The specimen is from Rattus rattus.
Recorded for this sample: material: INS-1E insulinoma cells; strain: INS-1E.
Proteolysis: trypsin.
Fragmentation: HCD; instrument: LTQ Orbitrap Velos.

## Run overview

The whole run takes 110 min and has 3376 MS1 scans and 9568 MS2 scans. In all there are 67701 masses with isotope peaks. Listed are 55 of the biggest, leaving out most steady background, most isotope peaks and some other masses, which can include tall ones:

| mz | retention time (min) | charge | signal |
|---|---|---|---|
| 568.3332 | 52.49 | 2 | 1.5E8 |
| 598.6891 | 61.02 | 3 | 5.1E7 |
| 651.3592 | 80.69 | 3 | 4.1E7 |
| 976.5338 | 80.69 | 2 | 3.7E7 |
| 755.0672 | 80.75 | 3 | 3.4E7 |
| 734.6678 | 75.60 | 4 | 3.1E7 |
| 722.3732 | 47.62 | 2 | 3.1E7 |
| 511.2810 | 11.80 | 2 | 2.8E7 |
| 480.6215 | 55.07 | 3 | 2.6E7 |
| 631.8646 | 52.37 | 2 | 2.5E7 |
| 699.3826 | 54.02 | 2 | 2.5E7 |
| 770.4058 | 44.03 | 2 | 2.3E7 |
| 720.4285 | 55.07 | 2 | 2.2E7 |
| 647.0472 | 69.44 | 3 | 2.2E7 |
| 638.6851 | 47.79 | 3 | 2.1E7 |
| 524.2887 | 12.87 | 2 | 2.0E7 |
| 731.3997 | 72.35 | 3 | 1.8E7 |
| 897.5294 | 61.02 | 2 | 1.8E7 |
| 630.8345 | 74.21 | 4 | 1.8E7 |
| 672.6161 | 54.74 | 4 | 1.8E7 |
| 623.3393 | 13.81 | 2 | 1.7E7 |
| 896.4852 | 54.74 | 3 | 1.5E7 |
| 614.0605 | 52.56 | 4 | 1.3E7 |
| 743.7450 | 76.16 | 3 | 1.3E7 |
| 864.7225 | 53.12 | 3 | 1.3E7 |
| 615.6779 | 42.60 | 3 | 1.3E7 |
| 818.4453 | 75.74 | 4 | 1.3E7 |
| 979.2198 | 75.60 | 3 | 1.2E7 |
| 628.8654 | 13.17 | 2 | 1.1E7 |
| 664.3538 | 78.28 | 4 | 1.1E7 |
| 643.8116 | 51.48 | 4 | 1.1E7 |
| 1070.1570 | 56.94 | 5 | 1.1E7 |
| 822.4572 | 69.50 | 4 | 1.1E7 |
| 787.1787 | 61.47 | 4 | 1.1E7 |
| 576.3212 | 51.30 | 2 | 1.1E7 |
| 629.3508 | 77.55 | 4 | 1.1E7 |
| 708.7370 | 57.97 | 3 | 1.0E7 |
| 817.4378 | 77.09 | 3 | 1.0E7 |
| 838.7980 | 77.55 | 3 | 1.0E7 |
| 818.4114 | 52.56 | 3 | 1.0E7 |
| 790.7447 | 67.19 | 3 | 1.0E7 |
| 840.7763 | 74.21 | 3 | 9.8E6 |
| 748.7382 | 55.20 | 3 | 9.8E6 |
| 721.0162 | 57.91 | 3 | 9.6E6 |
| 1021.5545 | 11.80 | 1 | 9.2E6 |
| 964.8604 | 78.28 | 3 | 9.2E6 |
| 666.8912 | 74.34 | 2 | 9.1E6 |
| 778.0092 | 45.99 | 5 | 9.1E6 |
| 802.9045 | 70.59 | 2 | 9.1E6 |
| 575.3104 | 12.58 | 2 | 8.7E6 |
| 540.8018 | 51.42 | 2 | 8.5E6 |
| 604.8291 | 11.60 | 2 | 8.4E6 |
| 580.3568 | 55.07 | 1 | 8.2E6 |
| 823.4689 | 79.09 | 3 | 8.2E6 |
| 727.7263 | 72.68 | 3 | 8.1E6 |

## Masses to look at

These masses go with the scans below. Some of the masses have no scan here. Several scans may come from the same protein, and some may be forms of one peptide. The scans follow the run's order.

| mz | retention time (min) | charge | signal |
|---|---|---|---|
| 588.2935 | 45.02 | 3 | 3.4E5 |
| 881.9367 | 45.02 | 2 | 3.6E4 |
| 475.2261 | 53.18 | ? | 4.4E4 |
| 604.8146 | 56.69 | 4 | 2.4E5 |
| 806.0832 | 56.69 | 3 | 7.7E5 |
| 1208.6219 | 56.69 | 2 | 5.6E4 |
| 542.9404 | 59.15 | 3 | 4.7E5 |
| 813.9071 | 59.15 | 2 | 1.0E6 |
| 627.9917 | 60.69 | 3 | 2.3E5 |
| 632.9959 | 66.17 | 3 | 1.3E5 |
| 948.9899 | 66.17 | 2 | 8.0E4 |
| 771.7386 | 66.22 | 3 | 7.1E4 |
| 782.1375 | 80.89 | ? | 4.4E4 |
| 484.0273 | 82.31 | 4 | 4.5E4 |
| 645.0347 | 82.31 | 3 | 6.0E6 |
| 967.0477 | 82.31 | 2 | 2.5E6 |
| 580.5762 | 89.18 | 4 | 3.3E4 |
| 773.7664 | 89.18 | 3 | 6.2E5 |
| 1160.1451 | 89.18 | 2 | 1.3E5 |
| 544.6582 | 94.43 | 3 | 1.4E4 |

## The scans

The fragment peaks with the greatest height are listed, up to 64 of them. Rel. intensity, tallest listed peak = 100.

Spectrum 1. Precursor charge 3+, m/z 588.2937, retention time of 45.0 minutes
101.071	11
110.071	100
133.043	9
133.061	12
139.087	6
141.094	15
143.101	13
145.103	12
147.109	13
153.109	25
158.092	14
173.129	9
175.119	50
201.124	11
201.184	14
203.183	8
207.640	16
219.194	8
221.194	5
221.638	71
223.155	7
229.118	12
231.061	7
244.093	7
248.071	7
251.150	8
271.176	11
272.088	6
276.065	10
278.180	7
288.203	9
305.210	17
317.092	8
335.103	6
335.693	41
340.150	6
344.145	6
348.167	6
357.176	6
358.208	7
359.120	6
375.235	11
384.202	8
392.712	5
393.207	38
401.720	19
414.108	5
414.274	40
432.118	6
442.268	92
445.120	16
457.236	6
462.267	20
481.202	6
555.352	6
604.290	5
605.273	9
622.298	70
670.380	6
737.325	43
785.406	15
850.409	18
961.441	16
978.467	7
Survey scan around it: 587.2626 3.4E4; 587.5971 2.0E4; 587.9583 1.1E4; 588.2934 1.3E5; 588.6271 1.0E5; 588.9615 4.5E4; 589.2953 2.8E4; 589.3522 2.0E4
Peak identities: 175.119 y1 +R, 288.203 y2 +L, 375.235 y3 +S, 462.267 y4 +S, 622.298 y5 +C(+57.02), 737.325 y6 +D, 850.409 y7 +L, 978.467 y8 +Q, 442.268 b1 +(+304.21)-H, 221.638 b1^2, 555.352 b2 +L, 278.180 b2^2, 670.380 b3 +D, 335.693 b3^2, 785.406 b4 +D, 393.207 b4^2, 457.236 b5^2 +Q, 158.092 y1-NH3, 271.176 y2-NH3, 358.208 y3-NH3, 604.290 y5-H2O, 605.273 y5-NH3, 961.441 y8-NH3, 384.202 b4-H2O^2, 414.274 a1, 173.129 internal SL-CO, 201.124 internal SL, 229.118 internal LD, 231.061 internal DD, 244.093 internal DQ, 248.071 internal C(+57.02)S, 276.065 internal DC(+57.02), 317.092 internal C(+57.02)SS-H2O, 335.103 internal C(+57.02)SS, 344.145 internal LDD, 357.176 internal DQL, 359.120 internal DDQ, 101.071 imm(Q), 110.071 imm(H), 133.043 imm(C(cam)), 305.210 intact tag
Peptide matches:
  (+304.21)-HLDDQLDC(+57.02)SSLR - 99%

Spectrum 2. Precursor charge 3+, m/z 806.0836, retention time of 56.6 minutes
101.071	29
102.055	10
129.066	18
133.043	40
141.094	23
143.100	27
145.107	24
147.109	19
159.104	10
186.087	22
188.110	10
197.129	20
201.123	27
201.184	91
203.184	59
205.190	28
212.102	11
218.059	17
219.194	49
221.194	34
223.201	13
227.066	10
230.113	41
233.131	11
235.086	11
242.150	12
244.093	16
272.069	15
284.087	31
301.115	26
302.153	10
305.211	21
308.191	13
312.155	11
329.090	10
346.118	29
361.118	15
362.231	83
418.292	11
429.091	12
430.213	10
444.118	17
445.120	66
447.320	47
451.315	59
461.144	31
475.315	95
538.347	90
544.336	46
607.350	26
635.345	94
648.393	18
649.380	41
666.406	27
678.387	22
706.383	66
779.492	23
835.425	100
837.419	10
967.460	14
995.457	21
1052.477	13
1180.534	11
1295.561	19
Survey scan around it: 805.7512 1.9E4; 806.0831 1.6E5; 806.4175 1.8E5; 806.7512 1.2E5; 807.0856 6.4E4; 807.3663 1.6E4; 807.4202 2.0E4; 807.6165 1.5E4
Peak identities: 451.315 y1 +K(+304.21), 538.347 y2 +S, 666.406 y3 +Q, 779.492 y4 +L, 362.231 b1 +(+304.21)-G, 475.315 b2 +L, 635.345 b3 +C(+57.02), 706.383 b4 +A, 835.425 b5 +E, 995.457 b6 +C(+57.02), 1052.477 b7 +G, 1180.534 b8 +Q, 1295.561 b9 +D, 648.393 y3-H2O, 649.380 y3-NH3, 447.320 a2, 607.350 a3, 678.387 a4, 967.460 a6, 186.087 internal GQ, 212.102 internal TQ-H2O, 218.059 internal C(+57.02)G, 230.113 internal TQ, 242.150 internal QL, 244.093 internal QD, 301.115 internal GQD, 346.118 internal C(+57.02)GQ, 361.118 internal C(+57.02)AE, 461.144 internal C(+57.02)GQD, 101.071 imm(Q), 102.055 imm(E), 133.043 imm(C(cam)), 305.211 intact tag
Peptide matches:
  (+304.21)-GLC(+57.02)AEC(+57.02)GQDLTQLQSK(+304.21) - 99%

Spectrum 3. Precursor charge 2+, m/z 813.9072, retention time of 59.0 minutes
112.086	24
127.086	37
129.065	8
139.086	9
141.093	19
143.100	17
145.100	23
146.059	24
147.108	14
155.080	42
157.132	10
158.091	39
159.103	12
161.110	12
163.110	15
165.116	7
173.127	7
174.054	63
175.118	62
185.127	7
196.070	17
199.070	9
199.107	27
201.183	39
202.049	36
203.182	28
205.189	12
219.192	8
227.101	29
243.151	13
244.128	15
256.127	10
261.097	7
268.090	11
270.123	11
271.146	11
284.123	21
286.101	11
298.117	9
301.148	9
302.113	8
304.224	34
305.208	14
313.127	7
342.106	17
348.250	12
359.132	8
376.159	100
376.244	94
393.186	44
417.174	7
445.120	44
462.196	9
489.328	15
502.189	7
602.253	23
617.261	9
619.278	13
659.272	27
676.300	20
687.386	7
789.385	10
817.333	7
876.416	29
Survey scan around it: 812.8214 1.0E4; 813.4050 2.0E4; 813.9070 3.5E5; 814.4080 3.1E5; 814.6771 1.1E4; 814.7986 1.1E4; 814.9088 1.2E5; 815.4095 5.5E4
Peak identities: 175.118 y1 +R, 393.186 y2 +W(+31.99), 619.278 y4 +PE, 676.300 y5 +G, 789.385 y6 +L, 876.416 y7 +S, 376.244 b1 +(+304.21)-A, 489.328 b2 +L, 158.091 y1-NH3, 376.159 y2-NH3, 602.253 y4-NH3, 659.272 y5-NH3, 687.386 b4-CH4SO, 348.250 a1, 284.123 internal GPE, 502.189 internal GPEW(+31.99), 112.086 imm(R-NH3), 305.208 intact tag
Peptide matches:
  (+304.21)-ALM(+15.99)DSLGPEW(+31.99)R - 90%

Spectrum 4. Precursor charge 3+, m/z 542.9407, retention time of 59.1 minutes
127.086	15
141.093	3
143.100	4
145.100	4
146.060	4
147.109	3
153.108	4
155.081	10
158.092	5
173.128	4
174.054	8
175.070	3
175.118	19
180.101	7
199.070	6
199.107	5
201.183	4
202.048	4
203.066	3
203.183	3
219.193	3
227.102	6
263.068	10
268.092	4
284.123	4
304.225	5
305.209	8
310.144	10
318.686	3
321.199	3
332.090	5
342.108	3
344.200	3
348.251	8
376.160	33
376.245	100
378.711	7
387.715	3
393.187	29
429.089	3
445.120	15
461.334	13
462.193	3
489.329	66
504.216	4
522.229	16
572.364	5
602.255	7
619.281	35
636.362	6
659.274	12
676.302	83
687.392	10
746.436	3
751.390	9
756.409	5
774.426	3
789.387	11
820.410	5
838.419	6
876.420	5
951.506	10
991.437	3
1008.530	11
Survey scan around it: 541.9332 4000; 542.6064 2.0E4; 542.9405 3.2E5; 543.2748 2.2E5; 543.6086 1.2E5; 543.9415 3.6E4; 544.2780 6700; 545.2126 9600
The same neutral mass as scan 3, in a different charge state and at about the same time. The peaks in common include that scan's b1, b2, y1, y2, y4, y5, y6 and y7.
Peak identities: 175.118 y1 +R, 393.187 y2 +W(+31.99), 522.229 y3 +E, 619.281 y4 +P, 310.144 y4^2, 676.302 y5 +G, 789.387 y6 +L, 876.420 y7 +S, 991.437 y8 +D, 376.245 b1 +(+304.21)-A, 489.329 b2 +L, 636.362 b3 +M(+15.99), 751.390 b4 +D, 838.419 b5 +S, 951.506 b6 +L, 1008.530 b7 +G, 158.092 y1-NH3, 376.160 y2-NH3, 504.216 y3-H2O, 602.255 y4-NH3, 659.274 y5-NH3, 572.364 b3-CH4SO, 687.392 b4-CH4SO, 774.426 b5-CH4SO, 820.410 b5-H2O, 348.251 a1, 461.334 a2, 127.086 internal GP-CO, 155.081 internal GP, 175.070 internal DS-CO, 199.107 internal PE-CO, 203.066 internal DS, 227.102 internal PE, 263.068 internal M(+15.99)D, 284.123 internal GPE, 305.209 intact tag
Peptide matches:
  (+304.21)-ALM(+15.99)DSLGPEW(+31.99)R - 90%

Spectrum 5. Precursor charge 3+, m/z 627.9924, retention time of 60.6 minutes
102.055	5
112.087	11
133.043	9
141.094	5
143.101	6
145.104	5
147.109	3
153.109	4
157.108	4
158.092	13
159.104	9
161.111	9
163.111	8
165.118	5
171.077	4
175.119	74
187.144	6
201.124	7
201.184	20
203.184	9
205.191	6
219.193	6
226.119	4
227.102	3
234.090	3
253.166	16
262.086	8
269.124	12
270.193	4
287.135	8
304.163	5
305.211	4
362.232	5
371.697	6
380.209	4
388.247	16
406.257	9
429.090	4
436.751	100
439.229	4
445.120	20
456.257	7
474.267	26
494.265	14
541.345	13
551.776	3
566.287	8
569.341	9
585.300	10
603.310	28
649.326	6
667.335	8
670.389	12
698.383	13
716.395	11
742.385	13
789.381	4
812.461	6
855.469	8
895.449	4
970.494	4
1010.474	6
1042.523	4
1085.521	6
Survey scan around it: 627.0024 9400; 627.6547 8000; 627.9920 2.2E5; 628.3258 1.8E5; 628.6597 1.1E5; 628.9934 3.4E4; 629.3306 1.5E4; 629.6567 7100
Peak identities: 175.119 y1 +R, 304.163 y2 +E, 474.267 y4 +GI, 603.310 y5 +E, 380.209 y6^2 +R, 436.751 y7^2 +L, 494.265 y8^2 +D, 551.776 y9^2 +D, 406.257 b1 +(+304.21)-T, 566.287 b2 +C(+57.02), 667.335 b3 +T, 895.449 b5 +LD, 1010.474 b6 +D, 157.108 y1-H2O, 158.092 y1-NH3, 287.135 y2-NH3, 456.257 y4-H2O, 585.300 y5-H2O, 742.385 y6-NH3, 371.697 y6-NH3^2, 855.469 y7-NH3, 970.494 y8-NH3, 1085.521 y9-NH3, 649.326 b3-H2O, 234.090 internal C(+57.02)T-CO, 262.086 internal C(+57.02)T, 270.193 internal LR, 102.055 imm(E), 112.087 imm(R-NH3), 133.043 imm(C(cam)), 305.211 intact tag
Peptide matches:
  (+304.21)-TC(+57.02)TLDDLREGIER - 99%

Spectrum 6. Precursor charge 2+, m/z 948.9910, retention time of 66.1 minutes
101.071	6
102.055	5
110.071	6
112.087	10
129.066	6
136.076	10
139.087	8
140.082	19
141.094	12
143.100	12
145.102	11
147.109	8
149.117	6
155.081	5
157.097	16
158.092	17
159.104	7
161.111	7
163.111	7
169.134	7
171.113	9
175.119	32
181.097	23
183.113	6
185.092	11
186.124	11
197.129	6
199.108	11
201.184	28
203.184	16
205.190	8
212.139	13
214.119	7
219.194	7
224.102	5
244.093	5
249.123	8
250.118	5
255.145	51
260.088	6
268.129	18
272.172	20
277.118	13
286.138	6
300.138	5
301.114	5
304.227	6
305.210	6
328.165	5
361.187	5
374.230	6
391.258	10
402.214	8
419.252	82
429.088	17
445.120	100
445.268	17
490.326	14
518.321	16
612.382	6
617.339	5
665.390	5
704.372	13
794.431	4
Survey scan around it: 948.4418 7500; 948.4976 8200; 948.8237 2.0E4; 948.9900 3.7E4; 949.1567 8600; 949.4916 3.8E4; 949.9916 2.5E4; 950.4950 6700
Peak identities: 175.119 y1 +R, 272.172 y2 +P, 617.339 y5 +PTF, 704.372 y6 +S, 419.252 b1 +(+304.21)-N, 518.321 b2 +V, 665.390 b3 +F, 794.431 b4 +E, 158.092 y1-NH3, 255.145 y2-NH3, 402.214 y3-NH3, 391.258 a1, 490.326 a2, 244.093 internal AGD, 260.088 internal GDS, 268.129 internal EVG-H2O, 286.138 internal EVG, 301.114 internal GAGD, 102.055 imm(E), 112.087 imm(R-NH3), 305.210 intact tag
Peptide matches:
  (+304.21)-NVFEVGAGDSPTFPR - 99%

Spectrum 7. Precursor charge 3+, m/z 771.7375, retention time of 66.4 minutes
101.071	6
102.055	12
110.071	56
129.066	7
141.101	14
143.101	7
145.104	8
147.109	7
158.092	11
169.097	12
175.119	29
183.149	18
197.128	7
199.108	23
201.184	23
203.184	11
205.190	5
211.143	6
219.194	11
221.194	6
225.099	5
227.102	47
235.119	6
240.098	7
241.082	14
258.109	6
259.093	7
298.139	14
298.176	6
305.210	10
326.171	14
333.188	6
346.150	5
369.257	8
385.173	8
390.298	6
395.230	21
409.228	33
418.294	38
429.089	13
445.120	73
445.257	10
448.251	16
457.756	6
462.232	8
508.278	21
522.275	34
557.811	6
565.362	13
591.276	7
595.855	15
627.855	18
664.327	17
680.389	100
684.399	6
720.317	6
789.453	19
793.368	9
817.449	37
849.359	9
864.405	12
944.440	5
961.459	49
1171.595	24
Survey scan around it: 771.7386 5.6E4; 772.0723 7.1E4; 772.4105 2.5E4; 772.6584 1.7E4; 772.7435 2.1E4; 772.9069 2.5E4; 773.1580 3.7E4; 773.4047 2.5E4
Peak identities: 175.119 y1 +R, 448.251 y4 +SVS, 664.327 y6 +SE, 793.368 y7 +E, 864.405 y8 +A, 961.459 y9 +P, 1171.595 y11 +PI, 418.294 b1 +(+304.21)-L, 565.362 b2 +F, 680.389 b3 +D, 817.449 b4 +H, 409.228 b4^2, 457.756 b5^2 +P, 522.275 b6^2 +E, 158.092 y1-NH3, 944.440 y9-NH3, 390.298 a1, 789.453 a4, 141.101 internal PA-CO, 169.097 internal PA, 183.149 internal PI-CO, 197.128 internal VP, 199.108 internal PE-CO, 211.143 internal PI, 227.102 internal PE, 235.119 internal HP, 298.139 internal PAE, 326.171 internal PEV, 385.173 internal PAES, 508.278 internal PIPAE, 102.055 imm(E), 110.071 imm(H), 305.210 intact tag
Peptide matches:
  (+304.21)-LFDHPEVPIPAESESVSR - 99%

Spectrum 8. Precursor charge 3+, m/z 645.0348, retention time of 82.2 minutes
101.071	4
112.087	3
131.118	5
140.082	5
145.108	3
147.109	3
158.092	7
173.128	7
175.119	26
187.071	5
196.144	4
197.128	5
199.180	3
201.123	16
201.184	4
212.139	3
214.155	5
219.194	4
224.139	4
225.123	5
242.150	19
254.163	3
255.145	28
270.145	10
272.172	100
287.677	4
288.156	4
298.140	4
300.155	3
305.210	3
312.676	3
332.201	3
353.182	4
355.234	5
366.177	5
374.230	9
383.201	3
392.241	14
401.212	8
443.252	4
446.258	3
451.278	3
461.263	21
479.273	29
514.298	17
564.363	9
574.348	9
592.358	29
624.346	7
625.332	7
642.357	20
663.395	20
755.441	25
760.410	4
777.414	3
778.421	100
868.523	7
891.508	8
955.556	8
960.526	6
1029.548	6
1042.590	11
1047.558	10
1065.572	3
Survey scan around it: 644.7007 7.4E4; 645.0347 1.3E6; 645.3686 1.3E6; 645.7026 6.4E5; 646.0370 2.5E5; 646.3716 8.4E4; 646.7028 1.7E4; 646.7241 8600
Peak identities: 175.119 y1 +R, 272.172 y2 +P, 401.212 y3 +E, 514.298 y4 +I, 642.357 y5 +Q, 755.441 y6 +L, 868.523 y7 +L, 955.556 y8 +S, 1042.590 y9 +S, 392.241 b1 +(+304.21)-S, 479.273 b2 +S, 592.358 b3 +L, 663.395 b4 +A, 778.421 b5 +D, 891.508 b6 +I, 1065.572 b8 +SS, 158.092 y1-NH3, 254.163 y2-H2O, 255.145 y2-NH3, 383.201 y3-H2O, 624.346 y5-H2O, 625.332 y5-NH3, 312.676 y5-H2O^2, 461.263 b2-H2O, 574.348 b3-H2O, 760.410 b5-H2O, 960.526 b7-H2O, 1047.558 b8-H2O, 451.278 a2, 564.363 a3, 173.128 internal SL-CO, 187.071 internal AD, 201.123 internal SL, 214.155 internal LQ-CO, 242.150 internal LQ, 270.145 internal ISS-H2O, 288.156 internal ISS, 300.155 internal LAD, 355.234 internal LLQ, 101.071 imm(Q), 112.087 imm(R-NH3), 305.210 intact tag
Peptide matches:
  (+304.21)-SSLADISSLLQIEPR - 99%

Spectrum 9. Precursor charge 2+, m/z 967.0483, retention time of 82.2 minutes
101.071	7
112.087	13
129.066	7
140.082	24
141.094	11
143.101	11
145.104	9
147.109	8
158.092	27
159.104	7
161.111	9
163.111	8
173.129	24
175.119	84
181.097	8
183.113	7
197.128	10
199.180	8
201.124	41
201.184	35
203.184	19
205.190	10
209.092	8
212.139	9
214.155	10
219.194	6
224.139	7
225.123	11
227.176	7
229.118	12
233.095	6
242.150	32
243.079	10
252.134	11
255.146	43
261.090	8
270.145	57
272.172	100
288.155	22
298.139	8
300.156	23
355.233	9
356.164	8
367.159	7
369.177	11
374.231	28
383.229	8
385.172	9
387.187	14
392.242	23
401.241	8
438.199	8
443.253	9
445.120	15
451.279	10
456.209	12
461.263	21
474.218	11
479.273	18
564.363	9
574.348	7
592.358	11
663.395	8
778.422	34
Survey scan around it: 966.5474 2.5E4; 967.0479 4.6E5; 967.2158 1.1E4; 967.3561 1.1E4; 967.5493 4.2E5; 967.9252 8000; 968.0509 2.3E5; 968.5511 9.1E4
Same neutral mass as scan 8, at another charge and at about the same time. Recurring here: that scan's b1, b2, b3, b4, b5, y1 and y2.
Peak identities: 175.119 y1 +R, 272.172 y2 +P, 392.242 b1 +(+304.21)-S, 479.273 b2 +S, 592.358 b3 +L, 663.395 b4 +A, 778.422 b5 +D, 158.092 y1-NH3, 255.146 y2-NH3, 461.263 b2-H2O, 574.348 b3-H2O, 451.279 a2, 564.363 a3, 270.145 internal ISS-H2O, 288.155 internal ISS, 300.156 internal LAD, 355.233 internal LLQ, 387.187 internal SLAD, 401.241 internal ISSL, 101.071 imm(Q), 112.087 imm(R-NH3)
Peptide matches:
  (+304.21)-SSLADISSLLQIEPR - 99%

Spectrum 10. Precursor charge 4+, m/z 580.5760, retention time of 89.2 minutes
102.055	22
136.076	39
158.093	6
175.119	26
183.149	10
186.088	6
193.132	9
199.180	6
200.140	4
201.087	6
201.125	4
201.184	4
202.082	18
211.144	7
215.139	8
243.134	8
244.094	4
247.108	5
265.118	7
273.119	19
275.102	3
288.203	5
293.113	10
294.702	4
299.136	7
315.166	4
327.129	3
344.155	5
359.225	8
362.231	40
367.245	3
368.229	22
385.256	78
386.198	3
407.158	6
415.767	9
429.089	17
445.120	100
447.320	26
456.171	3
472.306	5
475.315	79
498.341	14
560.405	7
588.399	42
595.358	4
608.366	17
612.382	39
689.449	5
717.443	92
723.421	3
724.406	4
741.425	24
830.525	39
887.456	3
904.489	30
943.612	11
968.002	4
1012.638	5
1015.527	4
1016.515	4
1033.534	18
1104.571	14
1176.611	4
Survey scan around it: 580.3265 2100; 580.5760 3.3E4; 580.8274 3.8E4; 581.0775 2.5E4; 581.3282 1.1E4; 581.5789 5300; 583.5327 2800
Peak identities: 175.119 y1 +R, 288.203 y2 +I, 385.256 y3 +P, 193.132 y3^2, 498.341 y4 +I, 612.382 y5 +N, 741.425 y6 +E, 904.489 y7 +Y, 1033.534 y8 +E, 1104.571 y9 +A, 362.231 b1 +(+304.21)-G, 475.315 b2 +L, 588.399 b3 +I, 717.443 b4 +E, 830.525 b5 +I, 943.612 b6 +I, 158.093 y1-NH3, 367.245 y3-H2O, 368.229 y3-NH3, 595.358 y5-NH3, 723.421 y6-H2O, 724.406 y6-NH3, 887.456 y7-NH3, 1015.527 y8-H2O, 1016.515 y8-NH3, 1012.638 b7-H2O, 447.320 a2, 560.405 a3, 689.449 a4, 183.149 internal IP-CO, 186.088 internal NA, 201.087 internal AE, 201.125 internal IS, 202.082 internal SN, 211.144 internal IP, 215.139 internal IE-CO, 243.134 internal IE, 244.094 internal EN, 265.118 internal EY-CO, 273.119 internal SNA, 275.102 internal EY-H2O, 293.113 internal EY, 315.166 internal ISN, 344.155 internal SNAA, 386.198 internal ISNA, 407.158 internal YEN, 102.055 imm(E), 136.076 imm(Y)
Peptide matches:
  (+304.21)-GLIEIISNAAEYENIPIR - 99%

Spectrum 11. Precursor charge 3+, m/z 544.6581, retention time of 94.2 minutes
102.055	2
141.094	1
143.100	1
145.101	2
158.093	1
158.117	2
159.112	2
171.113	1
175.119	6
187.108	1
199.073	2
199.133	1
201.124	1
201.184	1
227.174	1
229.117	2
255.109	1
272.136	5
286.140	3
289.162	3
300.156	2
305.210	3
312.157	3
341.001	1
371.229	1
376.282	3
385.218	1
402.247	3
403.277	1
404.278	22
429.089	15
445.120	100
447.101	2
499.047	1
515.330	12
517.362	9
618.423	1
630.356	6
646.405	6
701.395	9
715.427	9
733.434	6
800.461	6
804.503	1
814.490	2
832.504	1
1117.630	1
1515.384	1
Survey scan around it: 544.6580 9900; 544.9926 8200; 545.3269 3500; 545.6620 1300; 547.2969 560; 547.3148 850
Peak identities: 175.119 y1 +R, 289.162 y2 +N, 402.247 y3 +L, 515.330 y4 +L, 630.356 y5 +D, 701.395 y6 +A, 800.461 y7 +V, 404.278 b1 +(+304.21)-V, 517.362 b2 +L, 646.405 b3 +E, 733.434 b4 +S, 832.504 b5 +V, 1117.630 b8 +VAD, 158.093 y1-NH3, 272.136 y2-NH3, 385.218 y3-NH3, 715.427 b4-H2O, 814.490 b5-H2O, 376.282 a1, 618.423 a3, 804.503 a5, 159.112 internal SV-CO, 171.113 internal VA, 187.108 internal SV, 201.124 internal DL-CO, 227.174 internal LL, 229.117 internal DL, 286.140 internal VAD, 300.156 internal ADL, 102.055 imm(E), 305.210 intact tag
Peptide matches:
  (+304.21)-VLESVVADLLNR - 99%

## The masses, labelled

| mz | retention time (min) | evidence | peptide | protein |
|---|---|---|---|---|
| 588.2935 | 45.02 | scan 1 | (+304.21)-HLDDQLDC(+57.02)SSLR | Trappc10 |
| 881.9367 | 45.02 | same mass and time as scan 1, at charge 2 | (+304.21)-HLDDQLDC(+57.02)SSLR | Trappc10 |
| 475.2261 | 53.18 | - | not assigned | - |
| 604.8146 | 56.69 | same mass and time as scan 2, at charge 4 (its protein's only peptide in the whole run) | (+304.21)-GLC(+57.02)AEC(+57.02)GQDLTQLQSK(+304.21) | Ctdp1 (rests on one peptide) |
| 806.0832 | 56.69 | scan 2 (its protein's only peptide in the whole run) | (+304.21)-GLC(+57.02)AEC(+57.02)GQDLTQLQSK(+304.21) | Ctdp1 (rests on one peptide) |
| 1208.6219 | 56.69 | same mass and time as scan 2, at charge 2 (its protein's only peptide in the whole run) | (+304.21)-GLC(+57.02)AEC(+57.02)GQDLTQLQSK(+304.21) | Ctdp1 (rests on one peptide) |
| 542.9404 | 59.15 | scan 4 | (+304.21)-ALM(+15.99)DSLGPEW(+31.99)R | Tomm34 |
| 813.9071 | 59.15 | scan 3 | (+304.21)-ALM(+15.99)DSLGPEW(+31.99)R | Tomm34 |
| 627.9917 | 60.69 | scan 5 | (+304.21)-TC(+57.02)TLDDLREGIER | Vps13c |
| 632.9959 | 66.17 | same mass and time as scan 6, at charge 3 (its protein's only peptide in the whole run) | (+304.21)-NVFEVGAGDSPTFPR | Map3k11 (rests on one peptide) |
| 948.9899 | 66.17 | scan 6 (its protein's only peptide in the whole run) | (+304.21)-NVFEVGAGDSPTFPR | Map3k11 (rests on one peptide) |
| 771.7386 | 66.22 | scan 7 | (+304.21)-LFDHPEVPIPAESESVSR | Fasn |
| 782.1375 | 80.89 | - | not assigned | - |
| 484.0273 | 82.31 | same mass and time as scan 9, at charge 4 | (+304.21)-SSLADISSLLQIEPR | Tomm34 |
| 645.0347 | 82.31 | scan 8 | (+304.21)-SSLADISSLLQIEPR | Tomm34 |
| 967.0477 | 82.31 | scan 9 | (+304.21)-SSLADISSLLQIEPR | Tomm34 |
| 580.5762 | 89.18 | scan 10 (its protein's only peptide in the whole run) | (+304.21)-GLIEIISNAAEYENIPIR | Snrnp200 (rests on one peptide) |
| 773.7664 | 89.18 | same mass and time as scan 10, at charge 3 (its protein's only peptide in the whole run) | (+304.21)-GLIEIISNAAEYENIPIR | Snrnp200 (rests on one peptide) |
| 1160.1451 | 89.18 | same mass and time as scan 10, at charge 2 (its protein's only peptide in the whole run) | (+304.21)-GLIEIISNAAEYENIPIR | Snrnp200 (rests on one peptide) |
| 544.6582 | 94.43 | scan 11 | (+304.21)-VLESVVADLLNR | Vps13c |

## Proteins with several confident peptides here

- Scans 3, 4, 8 and 9: 2 peptides of Mitochondrial import receptor subunit TOM34 (Tomm34, Q3KRD5, Rattus norvegicus). These scans cover residues 131-141 and 279-293 of its 309 residues.
- Scans 5 and 11: 2 peptides of Vacuolar protein sorting 13 homolog C (Vps13c, A0A8I5ZMR7, Rattus norvegicus). These scans cover residues 2-13 and 1969-1981 of its 3718 residues.